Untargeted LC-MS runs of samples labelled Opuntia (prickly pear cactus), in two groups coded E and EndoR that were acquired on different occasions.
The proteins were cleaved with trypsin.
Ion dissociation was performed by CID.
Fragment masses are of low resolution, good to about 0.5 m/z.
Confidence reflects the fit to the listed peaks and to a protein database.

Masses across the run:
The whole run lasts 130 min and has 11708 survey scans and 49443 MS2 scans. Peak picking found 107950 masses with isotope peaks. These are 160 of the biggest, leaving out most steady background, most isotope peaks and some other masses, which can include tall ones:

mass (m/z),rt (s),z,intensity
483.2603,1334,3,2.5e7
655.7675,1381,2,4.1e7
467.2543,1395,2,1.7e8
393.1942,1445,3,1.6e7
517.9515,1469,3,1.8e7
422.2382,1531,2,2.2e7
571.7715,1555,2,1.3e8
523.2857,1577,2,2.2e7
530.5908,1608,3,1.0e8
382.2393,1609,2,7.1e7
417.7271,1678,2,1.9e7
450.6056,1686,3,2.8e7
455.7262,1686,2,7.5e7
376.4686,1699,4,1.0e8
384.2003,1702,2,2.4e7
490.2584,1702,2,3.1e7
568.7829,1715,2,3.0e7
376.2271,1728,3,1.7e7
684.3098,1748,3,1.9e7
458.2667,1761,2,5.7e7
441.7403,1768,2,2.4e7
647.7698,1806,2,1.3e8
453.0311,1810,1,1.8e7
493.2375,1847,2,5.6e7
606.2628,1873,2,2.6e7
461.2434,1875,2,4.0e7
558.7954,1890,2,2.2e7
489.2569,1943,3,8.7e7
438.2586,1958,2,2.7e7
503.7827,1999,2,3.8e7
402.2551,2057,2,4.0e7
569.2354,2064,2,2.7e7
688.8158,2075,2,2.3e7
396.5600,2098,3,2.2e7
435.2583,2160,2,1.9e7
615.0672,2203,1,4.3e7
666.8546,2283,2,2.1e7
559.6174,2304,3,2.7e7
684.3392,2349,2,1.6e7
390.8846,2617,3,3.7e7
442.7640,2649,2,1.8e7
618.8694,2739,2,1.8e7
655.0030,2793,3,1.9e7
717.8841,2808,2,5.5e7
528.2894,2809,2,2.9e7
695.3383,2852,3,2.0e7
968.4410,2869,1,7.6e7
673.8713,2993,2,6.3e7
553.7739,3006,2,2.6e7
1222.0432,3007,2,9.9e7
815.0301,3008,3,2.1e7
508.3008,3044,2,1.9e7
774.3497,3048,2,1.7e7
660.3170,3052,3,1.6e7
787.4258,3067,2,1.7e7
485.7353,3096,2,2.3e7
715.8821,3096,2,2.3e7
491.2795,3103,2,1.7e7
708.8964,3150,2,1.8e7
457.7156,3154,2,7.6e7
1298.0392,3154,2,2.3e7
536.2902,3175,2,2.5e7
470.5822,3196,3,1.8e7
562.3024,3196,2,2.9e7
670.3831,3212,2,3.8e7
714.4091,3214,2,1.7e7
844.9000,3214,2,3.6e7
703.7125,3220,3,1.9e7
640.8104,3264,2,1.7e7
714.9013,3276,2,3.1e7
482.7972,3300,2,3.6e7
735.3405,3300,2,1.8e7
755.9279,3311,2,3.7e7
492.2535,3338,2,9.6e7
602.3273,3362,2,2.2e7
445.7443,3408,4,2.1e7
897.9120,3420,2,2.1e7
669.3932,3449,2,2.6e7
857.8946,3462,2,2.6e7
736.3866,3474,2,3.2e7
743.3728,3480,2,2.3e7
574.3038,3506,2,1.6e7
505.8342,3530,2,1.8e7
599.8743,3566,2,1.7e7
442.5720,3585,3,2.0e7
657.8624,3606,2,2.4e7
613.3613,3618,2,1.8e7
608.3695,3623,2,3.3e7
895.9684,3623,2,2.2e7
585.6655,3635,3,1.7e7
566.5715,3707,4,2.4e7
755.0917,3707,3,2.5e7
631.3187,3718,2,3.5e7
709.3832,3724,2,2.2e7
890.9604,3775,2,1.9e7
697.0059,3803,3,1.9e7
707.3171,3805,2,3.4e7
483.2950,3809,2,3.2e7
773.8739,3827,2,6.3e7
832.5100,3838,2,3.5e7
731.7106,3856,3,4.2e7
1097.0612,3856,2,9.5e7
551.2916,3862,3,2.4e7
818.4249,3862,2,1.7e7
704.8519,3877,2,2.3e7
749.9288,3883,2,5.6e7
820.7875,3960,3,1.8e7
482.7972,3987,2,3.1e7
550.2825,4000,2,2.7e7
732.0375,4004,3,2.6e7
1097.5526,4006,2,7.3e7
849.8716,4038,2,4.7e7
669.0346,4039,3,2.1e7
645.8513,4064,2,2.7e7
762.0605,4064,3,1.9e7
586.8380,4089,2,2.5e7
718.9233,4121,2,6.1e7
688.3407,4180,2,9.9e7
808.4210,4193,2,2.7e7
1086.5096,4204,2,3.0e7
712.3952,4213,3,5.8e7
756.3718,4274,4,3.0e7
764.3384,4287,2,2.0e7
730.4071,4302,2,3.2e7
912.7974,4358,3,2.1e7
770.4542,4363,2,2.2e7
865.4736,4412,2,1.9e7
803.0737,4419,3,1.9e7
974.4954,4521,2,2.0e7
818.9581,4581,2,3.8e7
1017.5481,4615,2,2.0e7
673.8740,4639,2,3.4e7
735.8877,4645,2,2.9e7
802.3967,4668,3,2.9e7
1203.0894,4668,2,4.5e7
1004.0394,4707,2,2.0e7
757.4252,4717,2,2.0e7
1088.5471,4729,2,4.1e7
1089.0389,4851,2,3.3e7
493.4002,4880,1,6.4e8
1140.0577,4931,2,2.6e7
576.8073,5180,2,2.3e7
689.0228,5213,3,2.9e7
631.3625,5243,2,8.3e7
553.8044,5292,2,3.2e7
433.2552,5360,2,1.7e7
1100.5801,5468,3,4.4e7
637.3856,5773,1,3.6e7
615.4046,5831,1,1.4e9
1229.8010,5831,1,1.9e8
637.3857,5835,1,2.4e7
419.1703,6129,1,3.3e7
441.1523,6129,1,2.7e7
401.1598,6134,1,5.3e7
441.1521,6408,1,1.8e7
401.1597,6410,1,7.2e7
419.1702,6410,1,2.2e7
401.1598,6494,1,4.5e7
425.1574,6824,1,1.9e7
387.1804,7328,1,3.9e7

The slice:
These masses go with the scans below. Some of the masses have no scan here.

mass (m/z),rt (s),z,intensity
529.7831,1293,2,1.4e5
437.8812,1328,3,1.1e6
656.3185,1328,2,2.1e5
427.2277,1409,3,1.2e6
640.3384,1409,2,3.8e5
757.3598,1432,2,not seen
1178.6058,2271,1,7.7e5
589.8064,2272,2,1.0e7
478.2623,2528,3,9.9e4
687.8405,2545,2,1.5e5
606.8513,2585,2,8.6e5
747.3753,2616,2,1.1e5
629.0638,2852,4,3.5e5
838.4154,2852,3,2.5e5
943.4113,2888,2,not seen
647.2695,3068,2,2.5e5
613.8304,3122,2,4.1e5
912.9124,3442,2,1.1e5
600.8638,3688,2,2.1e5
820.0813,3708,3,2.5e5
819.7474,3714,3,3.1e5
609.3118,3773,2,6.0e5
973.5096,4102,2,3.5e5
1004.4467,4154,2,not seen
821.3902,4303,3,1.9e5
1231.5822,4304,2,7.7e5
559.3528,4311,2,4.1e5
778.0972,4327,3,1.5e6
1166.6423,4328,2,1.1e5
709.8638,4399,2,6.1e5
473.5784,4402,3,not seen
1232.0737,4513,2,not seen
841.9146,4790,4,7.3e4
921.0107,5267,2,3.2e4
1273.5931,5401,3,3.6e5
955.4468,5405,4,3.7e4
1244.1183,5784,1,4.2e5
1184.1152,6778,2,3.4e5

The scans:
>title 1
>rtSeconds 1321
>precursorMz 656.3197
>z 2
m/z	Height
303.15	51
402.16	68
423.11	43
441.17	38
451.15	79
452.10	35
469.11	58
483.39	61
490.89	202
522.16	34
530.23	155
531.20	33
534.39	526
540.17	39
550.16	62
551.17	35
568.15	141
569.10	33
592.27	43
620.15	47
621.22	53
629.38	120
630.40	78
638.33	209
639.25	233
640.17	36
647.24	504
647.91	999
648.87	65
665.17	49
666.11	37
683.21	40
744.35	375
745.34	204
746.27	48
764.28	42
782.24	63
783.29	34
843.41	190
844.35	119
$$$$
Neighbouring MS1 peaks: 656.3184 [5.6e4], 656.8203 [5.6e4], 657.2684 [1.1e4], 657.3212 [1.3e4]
Ion assignments: 534.39 y9²⁺; 647.24 precursor-H2O²⁺; 744.35 y6; 745.34 y6 iso1; 490.89 y8²⁺; 843.41 y7; 530.23 y4; 568.15 b5; 629.38 y5; 844.35 y7 iso1; 451.15 b4-H2O; 402.16 y3; 782.24 b7; 550.16 b5-H2O; 469.11 b4; 303.15 y2; 665.17 b6-H2O; 764.28 b7-H2O; 683.21 b6; 540.17 a5; 441.17 a4; 783.29 b7 iso1; 531.20 y4 iso1; 569.10 b5 iso1
Proposed sequence: EDSHVDVQVQR
P(correct): 99%

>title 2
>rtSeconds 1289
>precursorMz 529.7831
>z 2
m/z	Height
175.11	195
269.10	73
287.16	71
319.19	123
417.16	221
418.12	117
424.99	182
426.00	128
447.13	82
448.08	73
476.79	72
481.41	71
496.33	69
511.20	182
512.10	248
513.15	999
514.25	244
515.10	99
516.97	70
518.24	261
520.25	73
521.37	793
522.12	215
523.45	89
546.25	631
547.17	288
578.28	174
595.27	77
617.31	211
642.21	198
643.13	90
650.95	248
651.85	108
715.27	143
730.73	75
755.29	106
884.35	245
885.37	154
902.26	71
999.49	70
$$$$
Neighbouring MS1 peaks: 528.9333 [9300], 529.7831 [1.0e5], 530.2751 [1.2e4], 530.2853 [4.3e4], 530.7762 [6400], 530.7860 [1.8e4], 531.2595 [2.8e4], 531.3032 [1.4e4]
Ion assignments: 513.15 b4; 546.25 y4; 547.17 y4 iso1; 884.35 b7; 514.25 b4 iso1; 417.16 y3; 642.21 b5; 175.11 y1; 755.29 b6; 643.13 b5 iso1; 287.16 y2-NH3; 902.26 y7
Proposed sequence: RQIDELER
P(correct): 99%

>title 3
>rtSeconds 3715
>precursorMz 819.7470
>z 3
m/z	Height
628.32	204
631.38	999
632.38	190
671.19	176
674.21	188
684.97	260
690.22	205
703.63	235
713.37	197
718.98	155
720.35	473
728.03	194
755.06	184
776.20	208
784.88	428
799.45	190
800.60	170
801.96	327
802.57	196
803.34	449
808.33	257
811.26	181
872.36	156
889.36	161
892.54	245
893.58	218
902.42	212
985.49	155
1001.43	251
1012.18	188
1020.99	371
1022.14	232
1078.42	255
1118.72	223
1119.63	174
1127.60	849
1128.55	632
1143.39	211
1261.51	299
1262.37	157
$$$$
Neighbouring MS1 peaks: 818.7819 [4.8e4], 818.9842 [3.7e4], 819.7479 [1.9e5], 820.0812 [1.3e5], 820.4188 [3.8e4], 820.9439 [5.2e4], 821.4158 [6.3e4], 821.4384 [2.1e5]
Ion assignments: 1127.60 b20²⁺; 720.35 b13²⁺; 784.88 b14²⁺; 1020.99 b18²⁺; 684.97 b12²⁺; 1078.42 b19²⁺; 1001.43 y9-NH3; 892.54 b16²⁺; 1118.72 b20-H2O²⁺; 628.32 b11²⁺; 674.21 y6; 1012.18 b18-H2O²⁺; 889.36 y8; 872.36 y8-NH3; 985.49 b17²⁺
Proposed sequence: VVVGEDLREEELAENTWANVGK
P(correct): 90%

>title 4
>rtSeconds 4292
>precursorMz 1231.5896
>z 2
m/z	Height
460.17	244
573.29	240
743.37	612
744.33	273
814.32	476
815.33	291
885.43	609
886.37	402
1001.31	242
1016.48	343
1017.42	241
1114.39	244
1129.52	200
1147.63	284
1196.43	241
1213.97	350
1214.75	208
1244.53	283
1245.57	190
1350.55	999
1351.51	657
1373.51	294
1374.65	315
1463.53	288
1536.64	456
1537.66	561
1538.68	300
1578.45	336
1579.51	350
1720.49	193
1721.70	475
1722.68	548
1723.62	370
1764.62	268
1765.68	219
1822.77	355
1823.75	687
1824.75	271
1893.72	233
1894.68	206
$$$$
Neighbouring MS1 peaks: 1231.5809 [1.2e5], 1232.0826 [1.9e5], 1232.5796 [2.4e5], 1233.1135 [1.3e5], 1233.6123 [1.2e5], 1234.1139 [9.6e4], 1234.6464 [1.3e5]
Ion assignments: 743.37 y7; 885.43 y9; 1722.68 y16 iso1; 814.32 y8; 1721.70 y16; 1536.64 y14; 886.37 y9 iso1; 1822.77 y17; 1016.48 y10; 1374.65 y13 iso1; 1373.51 y13; 815.33 y8 iso1; 1244.53 y12; 744.33 y7 iso1; 460.17 y4; 1017.42 y10 iso1; 573.29 y5; 1893.72 y18; 1894.68 y18 iso1; 1129.52 y11; 1245.57 y12 iso1
Proposed sequence: YGYNAATGQYEDLMAAGIIDPTK
P(correct): 90%

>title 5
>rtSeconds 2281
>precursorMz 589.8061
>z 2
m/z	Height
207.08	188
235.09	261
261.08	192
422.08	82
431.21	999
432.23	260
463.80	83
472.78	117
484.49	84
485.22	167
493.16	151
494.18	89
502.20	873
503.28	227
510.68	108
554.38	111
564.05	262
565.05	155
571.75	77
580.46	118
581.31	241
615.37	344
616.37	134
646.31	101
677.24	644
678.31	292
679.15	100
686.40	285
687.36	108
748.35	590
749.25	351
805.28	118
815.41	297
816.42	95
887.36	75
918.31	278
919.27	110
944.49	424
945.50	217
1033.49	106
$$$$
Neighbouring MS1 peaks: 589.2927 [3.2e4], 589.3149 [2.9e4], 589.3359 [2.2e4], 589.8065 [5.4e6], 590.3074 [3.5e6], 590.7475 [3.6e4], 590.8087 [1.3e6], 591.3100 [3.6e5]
Ion assignments: 431.21 y4; 502.20 y5; 677.24 b6; 748.35 b7; 944.49 y9; 749.25 b7 iso1; 615.37 y6; 815.41 y8; 678.31 b6 iso1; 686.40 y7; 918.31 b9; 564.05 b5; 235.09 b2; 432.23 y4 iso1; 503.28 y5 iso1; 945.50 y9 iso1; 261.08 y2; 207.08 a2; 485.22 y5-NH3; 493.16 b4; 616.37 y6 iso1; 805.28 b8; 472.78 y9²⁺; 554.38 y10²⁺; 919.27 b9 iso1; 687.36 y7 iso1; 816.42 y8 iso1
Proposed sequence: AYEEAIAGLNK
P(correct): 99%

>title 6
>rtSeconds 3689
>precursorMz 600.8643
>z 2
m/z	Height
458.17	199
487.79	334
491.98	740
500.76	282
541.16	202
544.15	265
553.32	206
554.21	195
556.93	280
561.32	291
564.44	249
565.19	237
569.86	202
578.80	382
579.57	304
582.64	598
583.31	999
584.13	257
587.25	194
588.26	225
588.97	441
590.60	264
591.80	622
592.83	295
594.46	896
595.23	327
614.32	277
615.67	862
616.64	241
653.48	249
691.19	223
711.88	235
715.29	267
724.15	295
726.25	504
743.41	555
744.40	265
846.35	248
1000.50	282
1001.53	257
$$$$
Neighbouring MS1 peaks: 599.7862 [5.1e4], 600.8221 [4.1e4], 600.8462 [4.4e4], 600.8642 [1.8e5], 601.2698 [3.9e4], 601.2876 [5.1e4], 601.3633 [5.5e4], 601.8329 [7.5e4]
Ion assignments: 591.80 precursor-H2O²⁺; 743.41 y7; 500.76 y10²⁺; 1000.50 y10; 614.32 y6; 744.40 y7 iso1; 458.17 b5; 587.25 b6
Proposed sequence: ISSGIEGLALLK
P(correct): 90%

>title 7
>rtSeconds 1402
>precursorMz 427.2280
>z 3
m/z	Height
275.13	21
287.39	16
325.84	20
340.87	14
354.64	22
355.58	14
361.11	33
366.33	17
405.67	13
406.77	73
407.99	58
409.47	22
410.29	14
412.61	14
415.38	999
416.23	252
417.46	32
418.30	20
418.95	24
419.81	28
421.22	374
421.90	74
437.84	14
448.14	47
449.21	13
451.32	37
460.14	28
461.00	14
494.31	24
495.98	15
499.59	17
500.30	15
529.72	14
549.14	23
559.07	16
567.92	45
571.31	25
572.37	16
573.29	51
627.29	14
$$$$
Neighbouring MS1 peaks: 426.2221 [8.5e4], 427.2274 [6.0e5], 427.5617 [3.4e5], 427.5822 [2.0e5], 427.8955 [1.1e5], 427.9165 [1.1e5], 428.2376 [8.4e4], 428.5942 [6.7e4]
Ion assignments: 421.22 precursor-H2O³⁺; 448.14 y4; 460.14 b9²⁺; 549.14 y5; 325.84 y6²⁺; 449.21 y4 iso1
Proposed sequence: KLVSMATTSADR
P(correct): 98%

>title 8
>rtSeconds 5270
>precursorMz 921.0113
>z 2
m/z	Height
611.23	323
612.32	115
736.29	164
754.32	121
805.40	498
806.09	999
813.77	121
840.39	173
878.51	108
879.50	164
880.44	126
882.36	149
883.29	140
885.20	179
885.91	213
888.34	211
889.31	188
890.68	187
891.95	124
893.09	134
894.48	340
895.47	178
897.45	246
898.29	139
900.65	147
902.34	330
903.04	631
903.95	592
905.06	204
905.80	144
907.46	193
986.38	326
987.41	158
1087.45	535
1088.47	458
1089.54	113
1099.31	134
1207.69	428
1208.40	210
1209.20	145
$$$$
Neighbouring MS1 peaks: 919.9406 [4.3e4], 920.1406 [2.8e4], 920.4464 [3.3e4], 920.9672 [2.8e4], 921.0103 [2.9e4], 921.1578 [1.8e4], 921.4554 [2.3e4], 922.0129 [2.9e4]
Ion assignments: nothing assigned
Proposed sequence: unknown

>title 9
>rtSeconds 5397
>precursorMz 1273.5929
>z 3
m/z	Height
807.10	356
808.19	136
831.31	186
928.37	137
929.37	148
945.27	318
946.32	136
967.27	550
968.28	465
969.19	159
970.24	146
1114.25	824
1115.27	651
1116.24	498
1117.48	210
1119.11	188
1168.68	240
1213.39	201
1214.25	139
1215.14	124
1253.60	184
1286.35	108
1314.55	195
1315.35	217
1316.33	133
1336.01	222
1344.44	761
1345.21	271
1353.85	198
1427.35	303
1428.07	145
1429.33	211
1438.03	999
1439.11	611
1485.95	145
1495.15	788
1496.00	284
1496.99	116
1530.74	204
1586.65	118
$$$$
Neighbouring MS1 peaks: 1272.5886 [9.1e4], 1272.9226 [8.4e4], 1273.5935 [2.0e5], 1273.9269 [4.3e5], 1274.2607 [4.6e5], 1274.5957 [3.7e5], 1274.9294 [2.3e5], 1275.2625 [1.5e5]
Ion assignments: 1438.03 y26²⁺; 1114.25 y9; 1495.15 y27²⁺; 1115.27 y9 iso1; 967.27 y8; 807.10 y7; 945.27 b9; 1427.35 y12; 1213.39 y10; 1314.55 y11; 831.31 b8; 1214.25 y10 iso1; 928.37 b9-NH3; 946.32 b9 iso1; 808.19 y7 iso1; 1586.65 y29²⁺
Proposed sequence: VFADTLLANPDAENIYTSNVEGGLTVFC[Carbamidomethyl]PMDDAMK
P(correct): 90%

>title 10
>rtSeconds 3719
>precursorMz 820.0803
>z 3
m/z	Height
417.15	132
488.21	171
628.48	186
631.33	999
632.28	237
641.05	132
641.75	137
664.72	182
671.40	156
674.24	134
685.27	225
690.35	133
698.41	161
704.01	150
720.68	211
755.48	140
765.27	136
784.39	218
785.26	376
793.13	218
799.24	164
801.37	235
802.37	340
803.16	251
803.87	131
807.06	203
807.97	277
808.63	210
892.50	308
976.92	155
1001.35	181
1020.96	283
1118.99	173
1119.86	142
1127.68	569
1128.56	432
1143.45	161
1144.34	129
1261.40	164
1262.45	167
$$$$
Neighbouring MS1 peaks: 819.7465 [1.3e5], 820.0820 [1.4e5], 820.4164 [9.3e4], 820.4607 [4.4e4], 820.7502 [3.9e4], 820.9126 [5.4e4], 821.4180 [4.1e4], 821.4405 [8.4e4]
Ion assignments: 1127.68 b20²⁺; 785.26 b14²⁺; 892.50 b16²⁺; 1020.96 b18²⁺; 685.27 b12²⁺; 720.68 b13²⁺ or y19³⁺; 628.48 b11²⁺; 488.21 y5; 674.24 y6; 417.15 y4
Proposed sequence: VVVGEDLREEELAENTWANVGK selected as M+1
P(correct): 80%

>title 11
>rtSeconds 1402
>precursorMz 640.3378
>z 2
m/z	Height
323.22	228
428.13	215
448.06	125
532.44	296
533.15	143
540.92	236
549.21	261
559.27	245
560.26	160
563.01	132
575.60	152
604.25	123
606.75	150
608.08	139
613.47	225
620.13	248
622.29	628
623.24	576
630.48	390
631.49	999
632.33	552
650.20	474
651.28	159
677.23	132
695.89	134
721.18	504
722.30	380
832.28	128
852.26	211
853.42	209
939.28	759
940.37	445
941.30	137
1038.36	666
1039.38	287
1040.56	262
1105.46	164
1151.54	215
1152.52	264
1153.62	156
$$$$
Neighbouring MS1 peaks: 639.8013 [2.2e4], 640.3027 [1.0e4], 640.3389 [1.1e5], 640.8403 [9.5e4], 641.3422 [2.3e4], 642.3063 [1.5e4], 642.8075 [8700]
Ion assignments: 631.49 precursor-H2O²⁺; 939.28 y9; 1038.36 y10; 721.18 y7; 650.20 y6; 940.37 y9 iso1; 1039.38 y10 iso1; 549.21 y5; 559.27 b5; 323.22 b3-H2O; 428.13 b4; 1151.54 y11; 852.26 y8; 1105.46 b11; 651.28 y6 iso1; 832.28 b8; 448.06 y4
Proposed sequence: KLVSMATTSADR
P(correct): 99%

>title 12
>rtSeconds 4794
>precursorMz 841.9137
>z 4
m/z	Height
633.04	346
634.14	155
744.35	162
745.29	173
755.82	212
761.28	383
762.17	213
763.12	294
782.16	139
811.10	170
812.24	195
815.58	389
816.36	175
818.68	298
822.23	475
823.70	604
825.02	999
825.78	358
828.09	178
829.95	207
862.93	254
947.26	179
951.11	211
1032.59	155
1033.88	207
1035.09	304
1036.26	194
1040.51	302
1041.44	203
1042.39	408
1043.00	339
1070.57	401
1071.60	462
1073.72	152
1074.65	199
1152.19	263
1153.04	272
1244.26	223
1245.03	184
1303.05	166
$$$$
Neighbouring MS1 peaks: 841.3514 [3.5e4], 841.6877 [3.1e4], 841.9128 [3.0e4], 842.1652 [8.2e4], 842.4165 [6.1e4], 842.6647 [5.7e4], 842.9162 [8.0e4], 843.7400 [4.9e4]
Ion assignments: 825.02 b15²⁺; 1042.39 b19²⁺ or b10-H2O; 1070.57 b20²⁺; 761.28 y6; 633.04 y5; 1040.51 y28³⁺; 1153.04 y20²⁺; 1152.19 b21²⁺; 1244.26 b23-H2O²⁺; 762.17 y6 iso1; 951.11 y17²⁺; 947.26 y8; 1303.05 b24²⁺; 744.35 y6-NH3; 634.14 y5 iso1; 1032.59 y18²⁺
Proposed sequence: FVLSAGHGC[Carbamidomethyl]MLQYALLHLAGYDSVQEEDLK
P(correct): 99%

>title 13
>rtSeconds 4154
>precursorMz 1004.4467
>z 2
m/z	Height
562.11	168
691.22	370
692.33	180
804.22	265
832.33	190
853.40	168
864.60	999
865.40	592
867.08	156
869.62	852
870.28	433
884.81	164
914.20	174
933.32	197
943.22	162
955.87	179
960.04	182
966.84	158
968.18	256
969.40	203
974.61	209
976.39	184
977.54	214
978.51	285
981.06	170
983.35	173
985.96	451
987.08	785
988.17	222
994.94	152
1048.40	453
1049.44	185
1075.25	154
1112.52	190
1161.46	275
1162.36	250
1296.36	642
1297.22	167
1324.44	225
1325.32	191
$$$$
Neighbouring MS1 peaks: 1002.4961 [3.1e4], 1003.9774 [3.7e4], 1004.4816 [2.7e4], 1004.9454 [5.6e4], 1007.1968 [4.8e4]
Ion assignments: 1048.40 y8; 691.22 y5; 1161.46 y9; 804.22 y6; 1162.36 y9 iso1; 1324.44 y10; 933.32 y7; 1325.32 y10 iso1; 1049.44 y8 iso1; 692.33 y5 iso1; 562.11 y4; 943.22 b8-NH3; 1075.25 b9
Proposed sequence: YYGGNEYIDEIENLC[Carbamidomethyl]R
P(correct): 90%

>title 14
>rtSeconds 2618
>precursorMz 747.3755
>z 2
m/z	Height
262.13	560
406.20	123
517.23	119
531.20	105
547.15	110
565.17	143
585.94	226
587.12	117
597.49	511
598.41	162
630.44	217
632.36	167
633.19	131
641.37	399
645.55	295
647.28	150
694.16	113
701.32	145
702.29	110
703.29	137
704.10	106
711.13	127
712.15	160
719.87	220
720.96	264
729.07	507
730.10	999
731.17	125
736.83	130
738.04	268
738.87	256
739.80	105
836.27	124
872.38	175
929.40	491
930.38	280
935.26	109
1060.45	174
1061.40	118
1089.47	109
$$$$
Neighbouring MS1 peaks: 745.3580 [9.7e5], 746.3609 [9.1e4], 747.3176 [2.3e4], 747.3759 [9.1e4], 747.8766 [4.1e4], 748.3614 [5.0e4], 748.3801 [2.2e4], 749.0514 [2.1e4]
Ion assignments: 929.40 y10; 930.38 y10 iso1; 630.44 y13²⁺; 872.38 y9; 1060.45 y11; 647.28 y7; 701.32 b7-H2O; 565.17 b5; 406.20 y4; 1061.40 y11 iso1; 547.15 b5-H2O
Proposed sequence: SFAQMGPQGALSATK
P(correct): 99%

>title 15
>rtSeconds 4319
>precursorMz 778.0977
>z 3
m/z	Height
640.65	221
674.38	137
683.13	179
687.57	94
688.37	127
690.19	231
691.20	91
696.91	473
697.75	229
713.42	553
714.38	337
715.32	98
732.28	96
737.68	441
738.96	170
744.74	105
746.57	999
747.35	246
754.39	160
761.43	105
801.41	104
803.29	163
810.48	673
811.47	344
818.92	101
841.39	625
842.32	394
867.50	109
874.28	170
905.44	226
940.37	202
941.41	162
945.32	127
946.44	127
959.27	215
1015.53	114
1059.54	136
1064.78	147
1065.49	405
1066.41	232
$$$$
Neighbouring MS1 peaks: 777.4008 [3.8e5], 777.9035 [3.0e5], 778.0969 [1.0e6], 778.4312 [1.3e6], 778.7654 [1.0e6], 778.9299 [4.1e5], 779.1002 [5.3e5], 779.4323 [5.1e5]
Ion assignments: 746.57 b14²⁺; 810.48 b15²⁺; 841.39 y8; 713.42 y7; 696.91 b13²⁺; 1065.49 b20²⁺; 842.32 y8 iso1; 714.38 y7 iso1; 959.27 b18²⁺; 940.37 y9; 1059.54 y20²⁺; 1015.53 b19²⁺
Proposed sequence: TLTAVHEGILEDLVQPAEIVGK
P(correct): 90%

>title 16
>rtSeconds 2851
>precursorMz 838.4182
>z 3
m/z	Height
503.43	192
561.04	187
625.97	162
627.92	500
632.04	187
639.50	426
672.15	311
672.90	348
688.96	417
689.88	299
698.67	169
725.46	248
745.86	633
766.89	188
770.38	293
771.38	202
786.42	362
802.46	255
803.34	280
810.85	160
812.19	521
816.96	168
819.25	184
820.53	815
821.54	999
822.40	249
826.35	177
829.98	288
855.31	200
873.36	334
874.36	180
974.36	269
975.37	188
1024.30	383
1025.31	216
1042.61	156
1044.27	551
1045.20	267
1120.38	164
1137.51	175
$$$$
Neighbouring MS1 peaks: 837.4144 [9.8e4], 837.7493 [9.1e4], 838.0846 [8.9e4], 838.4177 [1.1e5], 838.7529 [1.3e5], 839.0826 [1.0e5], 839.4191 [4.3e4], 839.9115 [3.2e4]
Ion assignments: 820.53 b15²⁺; 745.86 y15²⁺; 639.50 b12²⁺; 688.96 b13²⁺; 1024.30 b9; 786.42 y8; 873.36 y9; 770.38 b14²⁺; 974.36 y10; 1025.31 b9 iso1; 855.31 y9-H2O or b16-H2O²⁺; 975.37 y10 iso1; 874.36 y9 iso1; 1137.51 y11; 1120.38 y11-NH3
Proposed sequence: HGHVDYDTVPGVVYTSPEVASVGK
P(correct): 90%

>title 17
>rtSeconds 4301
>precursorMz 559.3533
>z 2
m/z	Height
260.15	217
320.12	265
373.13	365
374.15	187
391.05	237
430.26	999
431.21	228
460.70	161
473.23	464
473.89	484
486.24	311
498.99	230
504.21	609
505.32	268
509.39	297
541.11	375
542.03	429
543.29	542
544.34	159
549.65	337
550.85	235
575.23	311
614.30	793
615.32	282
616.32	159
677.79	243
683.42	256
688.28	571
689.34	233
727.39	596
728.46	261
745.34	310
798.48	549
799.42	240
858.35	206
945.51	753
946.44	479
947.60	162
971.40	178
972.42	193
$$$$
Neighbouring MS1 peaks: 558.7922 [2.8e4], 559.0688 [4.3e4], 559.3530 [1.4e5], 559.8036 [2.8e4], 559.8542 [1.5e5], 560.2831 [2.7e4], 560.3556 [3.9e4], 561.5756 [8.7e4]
Ion assignments: 430.26 y4; 614.30 y6; 945.51 y9; 504.21 b5; 727.39 y7; 688.28 b7; 798.48 y8; 543.29 y5; 946.44 y9 iso1; 473.23 y9²⁺; 373.13 y3 or b4-H2O; 575.23 b6; 745.34 b8; 615.32 y6 iso1; 505.32 b5 iso1; 320.12 b3; 728.46 y7 iso1; 799.42 y8 iso1; 391.05 b4; 689.34 b7 iso1; 431.21 y4 iso1; 260.15 y2; 858.35 b9; 971.40 b10; 544.34 y5 iso1
Proposed sequence: TAFALALGIIK
P(correct): 99%

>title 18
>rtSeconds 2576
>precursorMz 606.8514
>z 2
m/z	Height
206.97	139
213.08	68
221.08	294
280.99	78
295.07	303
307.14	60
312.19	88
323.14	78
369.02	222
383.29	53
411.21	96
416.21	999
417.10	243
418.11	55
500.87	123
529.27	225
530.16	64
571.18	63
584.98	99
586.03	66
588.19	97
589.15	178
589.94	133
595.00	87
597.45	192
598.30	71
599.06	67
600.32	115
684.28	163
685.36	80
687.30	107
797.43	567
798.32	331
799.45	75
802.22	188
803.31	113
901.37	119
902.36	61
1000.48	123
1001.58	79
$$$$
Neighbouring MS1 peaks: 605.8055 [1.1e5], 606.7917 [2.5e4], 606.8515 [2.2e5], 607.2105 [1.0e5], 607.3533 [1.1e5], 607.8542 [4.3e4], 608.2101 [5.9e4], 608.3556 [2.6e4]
Ion assignments: 416.21 y4; 797.43 b8; 798.32 b8 iso1; 417.10 y4 iso1; 529.27 y5; 802.22 y8; 684.28 b7; 500.87 y10²⁺; 1000.48 y10; 901.37 y9; 600.32 y6; 803.31 y8 iso1; 687.30 y7; 411.21 b4; 312.19 b3; 685.36 b7 iso1; 1001.58 y10 iso1; 213.08 b2; 530.16 y5 iso1; 902.36 y9 iso1; 383.29 a4
Proposed sequence: IVVVDSALPSGR
P(correct): 99%

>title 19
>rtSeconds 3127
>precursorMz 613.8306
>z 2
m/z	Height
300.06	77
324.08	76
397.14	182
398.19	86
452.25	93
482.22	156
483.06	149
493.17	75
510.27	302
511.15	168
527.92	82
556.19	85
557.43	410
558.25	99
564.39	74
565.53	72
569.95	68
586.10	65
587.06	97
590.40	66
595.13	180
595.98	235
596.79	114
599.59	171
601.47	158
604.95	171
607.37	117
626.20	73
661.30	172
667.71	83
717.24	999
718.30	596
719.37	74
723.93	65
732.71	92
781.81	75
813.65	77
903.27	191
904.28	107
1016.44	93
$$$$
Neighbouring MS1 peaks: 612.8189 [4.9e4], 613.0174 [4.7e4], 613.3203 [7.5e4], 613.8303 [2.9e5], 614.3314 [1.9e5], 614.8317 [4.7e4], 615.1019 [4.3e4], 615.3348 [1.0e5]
Ion assignments: 717.24 y7; 718.30 y7 iso1; 557.43 y10²⁺; 510.27 b4; 903.27 y8; 604.95 precursor-H2O²⁺; 482.22 a4; 607.37 b5; 904.28 y8 iso1; 452.25 y8²⁺; 1016.44 y9; 324.08 b3
Proposed sequence: LPLWPSAESAR
P(correct): 99%

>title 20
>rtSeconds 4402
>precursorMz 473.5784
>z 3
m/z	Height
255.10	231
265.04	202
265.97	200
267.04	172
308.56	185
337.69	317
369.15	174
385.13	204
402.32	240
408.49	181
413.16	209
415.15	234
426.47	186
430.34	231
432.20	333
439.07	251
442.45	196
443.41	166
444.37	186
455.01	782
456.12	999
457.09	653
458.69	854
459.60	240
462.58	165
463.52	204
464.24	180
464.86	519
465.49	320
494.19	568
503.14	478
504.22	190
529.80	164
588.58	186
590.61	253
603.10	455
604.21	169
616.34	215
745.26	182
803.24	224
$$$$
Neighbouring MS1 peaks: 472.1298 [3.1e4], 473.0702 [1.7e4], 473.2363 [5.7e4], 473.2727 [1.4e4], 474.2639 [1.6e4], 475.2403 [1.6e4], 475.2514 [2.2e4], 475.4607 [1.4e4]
Ion assignments: 458.69 b8²⁺; 494.19 b9²⁺; 503.14 y5; 603.10 b5; 432.20 y4; 465.49 y9²⁺; 337.69 b6²⁺; 402.32 b7²⁺; 415.15 y4-NH3; 803.24 b7; 616.34 y6; 504.22 y5 iso1; 588.58 y11²⁺; 308.56 y6²⁺; 745.26 y7; 604.21 b5 iso1; 529.80 b10²⁺
Proposed sequence: DQMDIAELAATLK
P(correct): 99%

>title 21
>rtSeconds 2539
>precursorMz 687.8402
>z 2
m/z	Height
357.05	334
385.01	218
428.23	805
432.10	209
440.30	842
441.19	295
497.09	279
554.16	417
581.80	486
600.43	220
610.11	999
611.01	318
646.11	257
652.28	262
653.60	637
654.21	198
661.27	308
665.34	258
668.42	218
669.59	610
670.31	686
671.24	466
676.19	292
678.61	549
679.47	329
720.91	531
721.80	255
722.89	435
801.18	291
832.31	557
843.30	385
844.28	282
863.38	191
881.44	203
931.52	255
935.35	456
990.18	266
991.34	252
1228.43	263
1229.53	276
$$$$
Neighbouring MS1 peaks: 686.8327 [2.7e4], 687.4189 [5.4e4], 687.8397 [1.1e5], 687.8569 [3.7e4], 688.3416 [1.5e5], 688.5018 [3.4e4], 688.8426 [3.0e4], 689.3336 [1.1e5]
Ion assignments: 610.11 y11²⁺; 440.30 y4; 678.61 precursor-H2O²⁺; 935.35 b9; 554.16 y6; 843.30 y8; 441.19 y4 iso1; 497.09 y5; 990.18 y9; 1228.43 b12; 665.34 y7-H2O; 385.01 b4
Proposed sequence: GVVEFC[Carbamidomethyl]EGGPPVK
P(correct): 99%

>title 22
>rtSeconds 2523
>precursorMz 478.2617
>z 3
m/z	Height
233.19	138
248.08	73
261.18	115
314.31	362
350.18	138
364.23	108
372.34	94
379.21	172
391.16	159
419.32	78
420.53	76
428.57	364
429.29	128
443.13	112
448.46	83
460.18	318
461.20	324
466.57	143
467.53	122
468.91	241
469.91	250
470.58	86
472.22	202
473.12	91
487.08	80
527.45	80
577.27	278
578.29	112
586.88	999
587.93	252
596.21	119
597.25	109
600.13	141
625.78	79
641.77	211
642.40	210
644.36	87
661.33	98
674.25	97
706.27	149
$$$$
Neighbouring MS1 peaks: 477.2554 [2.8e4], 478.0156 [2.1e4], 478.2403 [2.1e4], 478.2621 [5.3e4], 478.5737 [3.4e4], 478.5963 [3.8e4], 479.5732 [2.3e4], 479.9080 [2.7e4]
Ion assignments: 428.57 b8²⁺; 461.20 y4-NH3; 460.18 y4-H2O; 577.27 y5; 379.21 y3; 706.27 y6; 578.29 y5 iso1; 364.23 b7²⁺; 248.08 y2
Proposed sequence: ALKGDELEVVMTK
P(correct): 90%

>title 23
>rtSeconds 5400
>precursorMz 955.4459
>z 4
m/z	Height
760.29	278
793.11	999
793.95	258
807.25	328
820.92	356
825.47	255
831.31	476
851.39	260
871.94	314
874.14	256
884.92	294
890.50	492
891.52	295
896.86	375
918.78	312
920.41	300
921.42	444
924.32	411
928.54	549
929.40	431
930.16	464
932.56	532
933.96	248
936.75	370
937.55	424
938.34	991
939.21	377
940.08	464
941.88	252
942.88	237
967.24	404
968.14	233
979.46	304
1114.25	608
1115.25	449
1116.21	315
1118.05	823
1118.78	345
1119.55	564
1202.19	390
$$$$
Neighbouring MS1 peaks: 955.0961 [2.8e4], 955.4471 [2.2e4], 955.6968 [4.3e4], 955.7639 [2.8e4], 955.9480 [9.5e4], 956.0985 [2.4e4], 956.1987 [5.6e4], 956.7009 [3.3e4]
The same neutral mass as scan 9, at another charge and at about the same time. Recurring here: that scan's b8, y7, y8 and y9.
Ion assignments: 1118.05 y20²⁺; 1114.25 y9; 831.31 b8; 1115.25 y9 iso1; 967.24 y8; 807.25 y7; 760.29 b7; 968.14 y8 iso1
Proposed sequence: VFADTLLANPDAENIYTSNVEGGLTVFC[Carbamidomethyl]PMDDAMK
P(correct): 60%

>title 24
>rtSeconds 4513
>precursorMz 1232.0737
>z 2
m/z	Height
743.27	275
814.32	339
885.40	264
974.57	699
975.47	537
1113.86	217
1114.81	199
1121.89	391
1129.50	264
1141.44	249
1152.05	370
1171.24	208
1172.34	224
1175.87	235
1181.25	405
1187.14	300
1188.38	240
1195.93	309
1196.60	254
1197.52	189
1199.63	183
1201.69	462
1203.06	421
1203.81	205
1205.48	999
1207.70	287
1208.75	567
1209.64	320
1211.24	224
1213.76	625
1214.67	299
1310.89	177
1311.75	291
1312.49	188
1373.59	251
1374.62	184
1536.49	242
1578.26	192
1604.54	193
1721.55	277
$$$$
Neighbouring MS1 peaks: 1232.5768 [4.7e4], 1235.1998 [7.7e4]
Compared with scan 4, this peptide measures about 0.97 Da heavier. Recurring here: scan 4's y7, y8, y9, y11, y13 and y14.
Ion assignments: 1121.89 y21²⁺; 814.32 y8; 743.27 y7; 885.40 y9; 1129.50 y11; 1373.59 y13; 1141.44 y22-H2O²⁺; 1536.49 y14; 1374.62 y13 iso1
Proposed sequence: YGYN[Deamidated]AATGQYEDLMAAGIIDPTK
P(correct): 70%
Alternative assignments: YGYNAATGQ[Deamidated]YEDLMAAGIIDPTK (prob. 5%)
The site of the modification is ambiguous.

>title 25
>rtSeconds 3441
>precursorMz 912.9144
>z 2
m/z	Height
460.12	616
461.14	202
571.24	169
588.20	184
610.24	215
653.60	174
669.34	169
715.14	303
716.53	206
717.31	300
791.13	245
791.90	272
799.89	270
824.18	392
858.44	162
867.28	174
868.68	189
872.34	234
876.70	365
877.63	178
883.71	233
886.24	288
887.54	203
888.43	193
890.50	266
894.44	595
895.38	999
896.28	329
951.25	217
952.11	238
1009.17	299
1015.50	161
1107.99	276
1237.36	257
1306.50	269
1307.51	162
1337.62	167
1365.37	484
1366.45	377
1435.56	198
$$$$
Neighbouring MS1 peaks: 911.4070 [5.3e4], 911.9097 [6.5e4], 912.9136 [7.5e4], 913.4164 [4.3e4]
Ion assignments: 460.12 y4; 1365.37 b11; 1366.45 b11 iso1; 717.31 y6; 1237.36 b10; 610.24 a5; 461.14 y4 iso1; 588.20 y5; 571.24 y5-NH3
Proposed sequence: MTEEFVEELEQPESK
P(correct): 60%

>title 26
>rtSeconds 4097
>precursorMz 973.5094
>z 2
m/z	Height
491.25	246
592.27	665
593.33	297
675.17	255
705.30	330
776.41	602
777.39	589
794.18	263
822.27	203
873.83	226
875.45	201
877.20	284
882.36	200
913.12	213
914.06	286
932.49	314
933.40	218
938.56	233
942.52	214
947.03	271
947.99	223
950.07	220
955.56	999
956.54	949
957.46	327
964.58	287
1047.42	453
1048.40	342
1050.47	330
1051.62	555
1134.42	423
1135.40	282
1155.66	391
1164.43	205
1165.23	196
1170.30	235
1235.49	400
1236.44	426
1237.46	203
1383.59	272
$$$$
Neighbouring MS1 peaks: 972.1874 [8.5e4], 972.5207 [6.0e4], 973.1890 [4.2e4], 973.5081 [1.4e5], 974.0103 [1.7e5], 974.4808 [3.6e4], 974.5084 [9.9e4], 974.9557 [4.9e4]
Ion assignments: 592.27 y6; 776.41 y8; 1047.42 y11; 1134.42 y12; 1235.49 y13; 1048.40 y11 iso1; 705.30 y7; 932.49 y10; 593.33 y6 iso1; 964.58 precursor-H2O²⁺; 1135.40 y12 iso1; 794.18 b7-H2O; 491.25 y5; 933.40 y10 iso1; 875.45 y9; 882.36 b8-NH3
Proposed sequence: FTLTTFTSN[Deamidated]GVAITSTGVK
P(correct): 95%

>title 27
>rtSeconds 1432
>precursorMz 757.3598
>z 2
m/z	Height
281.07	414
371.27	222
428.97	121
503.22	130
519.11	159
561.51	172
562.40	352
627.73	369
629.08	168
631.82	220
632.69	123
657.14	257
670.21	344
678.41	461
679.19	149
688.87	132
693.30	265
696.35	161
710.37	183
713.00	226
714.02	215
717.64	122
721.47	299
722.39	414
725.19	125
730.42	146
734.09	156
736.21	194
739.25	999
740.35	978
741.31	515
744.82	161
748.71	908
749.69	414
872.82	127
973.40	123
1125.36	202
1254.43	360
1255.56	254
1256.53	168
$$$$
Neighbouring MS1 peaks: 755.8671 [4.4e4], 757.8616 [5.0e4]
Ion assignments: 748.71 precursor-H2O²⁺; 678.41 y11²⁺; 627.73 y10²⁺ or b11²⁺; 1254.43 y10 or b11; 371.27 y3-H2O; 1125.36 b10; 503.22 b5
Proposed sequence: ASTDQENHIEEIK
P(correct): 99%

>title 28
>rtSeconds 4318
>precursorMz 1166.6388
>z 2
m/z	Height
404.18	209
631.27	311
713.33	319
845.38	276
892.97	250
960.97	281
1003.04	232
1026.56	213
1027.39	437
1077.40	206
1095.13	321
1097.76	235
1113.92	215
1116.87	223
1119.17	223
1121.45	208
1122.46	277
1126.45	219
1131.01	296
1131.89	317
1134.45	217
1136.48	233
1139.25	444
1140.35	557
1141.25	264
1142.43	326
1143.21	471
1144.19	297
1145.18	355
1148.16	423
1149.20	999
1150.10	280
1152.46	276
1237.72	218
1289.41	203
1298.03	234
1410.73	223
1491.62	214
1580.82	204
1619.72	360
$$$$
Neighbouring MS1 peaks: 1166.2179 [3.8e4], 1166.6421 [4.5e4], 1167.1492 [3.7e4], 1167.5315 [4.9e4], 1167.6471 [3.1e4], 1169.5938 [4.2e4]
Ion assignments: 1619.72 b15; 713.33 y7; 1136.48 a11; 1410.73 y13; 1491.62 b14; 1580.82 y15
Proposed sequence: TLTAVHEGILEDLVQPAEIVGK
P(correct): 60%

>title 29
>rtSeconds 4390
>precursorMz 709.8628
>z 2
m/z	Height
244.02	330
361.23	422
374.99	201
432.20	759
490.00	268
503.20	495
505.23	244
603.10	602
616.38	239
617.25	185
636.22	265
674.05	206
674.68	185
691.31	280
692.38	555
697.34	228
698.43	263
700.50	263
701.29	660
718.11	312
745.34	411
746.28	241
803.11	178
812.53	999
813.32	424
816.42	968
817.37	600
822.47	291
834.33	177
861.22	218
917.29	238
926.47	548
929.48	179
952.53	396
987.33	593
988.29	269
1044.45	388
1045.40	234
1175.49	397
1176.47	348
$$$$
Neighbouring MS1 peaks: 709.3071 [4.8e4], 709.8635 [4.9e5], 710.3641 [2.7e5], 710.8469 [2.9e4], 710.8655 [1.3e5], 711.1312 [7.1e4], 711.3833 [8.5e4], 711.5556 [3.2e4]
Same neutral mass as scan 20, at another charge and at about the same time. Shared peaks include scan 20's b5, b7, y4, y5, y6 and y7.
Ion assignments: 816.42 y8; 432.20 y4; 603.10 b5; 817.37 y8 iso1; 987.33 b9; 503.20 y5; 361.23 y3; 745.34 y7; 1175.49 y11; 1044.45 y10; 1176.47 y11 iso1; 244.02 b2; 988.29 b9 iso1; 490.00 b4; 700.50 precursor-H2O²⁺; 746.28 y7 iso1; 616.38 y6; 1045.40 y10 iso1; 674.05 b6; 374.99 b3; 929.48 y9; 803.11 b7
Proposed sequence: DQMDIAELAATLK
P(correct): 99%

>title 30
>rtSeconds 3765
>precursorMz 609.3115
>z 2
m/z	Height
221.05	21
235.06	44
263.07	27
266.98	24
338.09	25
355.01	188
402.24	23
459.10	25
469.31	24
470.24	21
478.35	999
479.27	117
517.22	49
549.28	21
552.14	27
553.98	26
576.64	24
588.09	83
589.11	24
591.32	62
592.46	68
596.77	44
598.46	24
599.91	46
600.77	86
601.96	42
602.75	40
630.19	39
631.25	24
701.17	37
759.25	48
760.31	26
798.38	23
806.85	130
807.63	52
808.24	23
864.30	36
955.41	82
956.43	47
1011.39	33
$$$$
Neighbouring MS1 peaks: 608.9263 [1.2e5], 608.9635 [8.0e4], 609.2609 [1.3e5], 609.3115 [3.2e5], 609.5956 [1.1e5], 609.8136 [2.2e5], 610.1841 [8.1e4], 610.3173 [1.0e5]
Ion assignments: 478.35 y8²⁺; 588.09 b5; 955.41 y8; 517.22 y4; 759.25 y6; 956.43 y8 iso1; 235.06 a2; 630.19 y5; 701.17 b6; 263.07 b2; 760.31 y6 iso1; 459.10 b4; 589.11 b5 iso1; 402.24 y3; 798.38 b7-H2O
Proposed sequence: DFPVELDLNR
P(correct): 99%

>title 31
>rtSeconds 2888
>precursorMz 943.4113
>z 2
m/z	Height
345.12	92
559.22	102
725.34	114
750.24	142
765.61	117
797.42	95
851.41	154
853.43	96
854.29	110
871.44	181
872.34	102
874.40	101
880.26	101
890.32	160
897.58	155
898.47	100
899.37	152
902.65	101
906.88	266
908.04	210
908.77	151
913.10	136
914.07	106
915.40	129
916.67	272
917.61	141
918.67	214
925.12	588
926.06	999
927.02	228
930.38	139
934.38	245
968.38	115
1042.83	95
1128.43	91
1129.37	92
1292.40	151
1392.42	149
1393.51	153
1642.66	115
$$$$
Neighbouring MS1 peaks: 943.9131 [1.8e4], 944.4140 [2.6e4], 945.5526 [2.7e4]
Ion assignments: 934.38 precursor-H2O²⁺; 871.44 y14²⁺; 851.41 y7; 1393.51 y11 iso1; 1392.42 y11; 1642.66 b14; 854.29 b8-H2O; 559.22 y5; 345.12 y3; 1128.43 y9
Proposed sequence: GSEGYTYNYYEDVTPK
P(correct): 99%

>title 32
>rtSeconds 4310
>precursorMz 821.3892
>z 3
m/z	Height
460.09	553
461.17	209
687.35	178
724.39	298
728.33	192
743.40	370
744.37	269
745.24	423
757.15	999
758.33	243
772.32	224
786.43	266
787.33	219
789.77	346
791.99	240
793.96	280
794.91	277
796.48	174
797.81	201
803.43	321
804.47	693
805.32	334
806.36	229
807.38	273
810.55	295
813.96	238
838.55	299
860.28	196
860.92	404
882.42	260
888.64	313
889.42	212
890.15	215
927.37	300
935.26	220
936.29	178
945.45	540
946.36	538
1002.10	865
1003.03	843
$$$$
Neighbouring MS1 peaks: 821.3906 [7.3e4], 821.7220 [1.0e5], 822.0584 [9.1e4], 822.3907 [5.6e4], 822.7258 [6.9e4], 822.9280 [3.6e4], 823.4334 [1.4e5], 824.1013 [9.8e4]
Ion assignments: 1002.10 b19²⁺; 460.09 y4; 945.45 b18²⁺; 743.40 y7; 789.77 b14²⁺; 888.64 b17²⁺; 461.17 y4 iso1; 860.28 b16²⁺; 687.35 y13²⁺; 796.48 y8-H2O
Proposed sequence: YGYNAATGQYEDLMAAGIIDPTK
P(correct): 50%
Alternative assignments: FGYNAATGQYEDLM[Oxidation]AAGIIDPTK (prob. 10%)
The evidence is split between these peptides.

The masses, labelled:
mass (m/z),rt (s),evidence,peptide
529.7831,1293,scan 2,RQIDELER
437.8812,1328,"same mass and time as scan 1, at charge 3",EDSHVDVQVQR
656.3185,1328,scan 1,EDSHVDVQVQR
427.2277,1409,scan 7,KLVSMATTSADR
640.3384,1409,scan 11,KLVSMATTSADR
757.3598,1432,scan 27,ASTDQENHIEEIK
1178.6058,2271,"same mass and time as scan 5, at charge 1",AYEEAIAGLNK
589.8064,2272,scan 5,AYEEAIAGLNK
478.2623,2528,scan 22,ALKGDELEVVMTK
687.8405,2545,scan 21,GVVEFC[Carbamidomethyl]EGGPPVK
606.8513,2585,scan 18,IVVVDSALPSGR
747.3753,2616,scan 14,SFAQMGPQGALSATK
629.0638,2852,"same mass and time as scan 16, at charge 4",HGHVDYDTVPGVVYTSPEVASVGK
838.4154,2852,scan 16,HGHVDYDTVPGVVYTSPEVASVGK
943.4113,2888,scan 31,GSEGYTYNYYEDVTPK
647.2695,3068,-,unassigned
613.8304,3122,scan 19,LPLWPSAESAR
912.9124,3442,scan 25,MTEEFVEELEQPESK (uncertain)
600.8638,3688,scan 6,ISSGIEGLALLK
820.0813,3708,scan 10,VVVGEDLREEELAENTWANVGK selected as M+1 (uncertain)
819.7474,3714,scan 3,VVVGEDLREEELAENTWANVGK
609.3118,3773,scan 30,DFPVELDLNR
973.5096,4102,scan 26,FTLTTFTSN[Deamidated]GVAITSTGVK
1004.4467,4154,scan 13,YYGGNEYIDEIENLC[Carbamidomethyl]R
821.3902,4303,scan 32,YGYNAATGQYEDLMAAGIIDPTK (only a guess)
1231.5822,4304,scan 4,YGYNAATGQYEDLMAAGIIDPTK
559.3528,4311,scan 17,TAFALALGIIK
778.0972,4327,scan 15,TLTAVHEGILEDLVQPAEIVGK
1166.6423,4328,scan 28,TLTAVHEGILEDLVQPAEIVGK (uncertain)
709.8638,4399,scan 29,DQMDIAELAATLK
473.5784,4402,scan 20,DQMDIAELAATLK
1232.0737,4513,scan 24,YGYN[Deamidated]AATGQYEDLMAAGIIDPTK (uncertain)
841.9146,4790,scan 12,FVLSAGHGC[Carbamidomethyl]MLQYALLHLAGYDSVQEEDLK
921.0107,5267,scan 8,unassigned
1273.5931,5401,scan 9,VFADTLLANPDAENIYTSNVEGGLTVFC[Carbamidomethyl]PMDDAMK
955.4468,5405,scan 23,VFADTLLANPDAENIYTSNVEGGLTVFC[Carbamidomethyl]PMDDAMK (uncertain)
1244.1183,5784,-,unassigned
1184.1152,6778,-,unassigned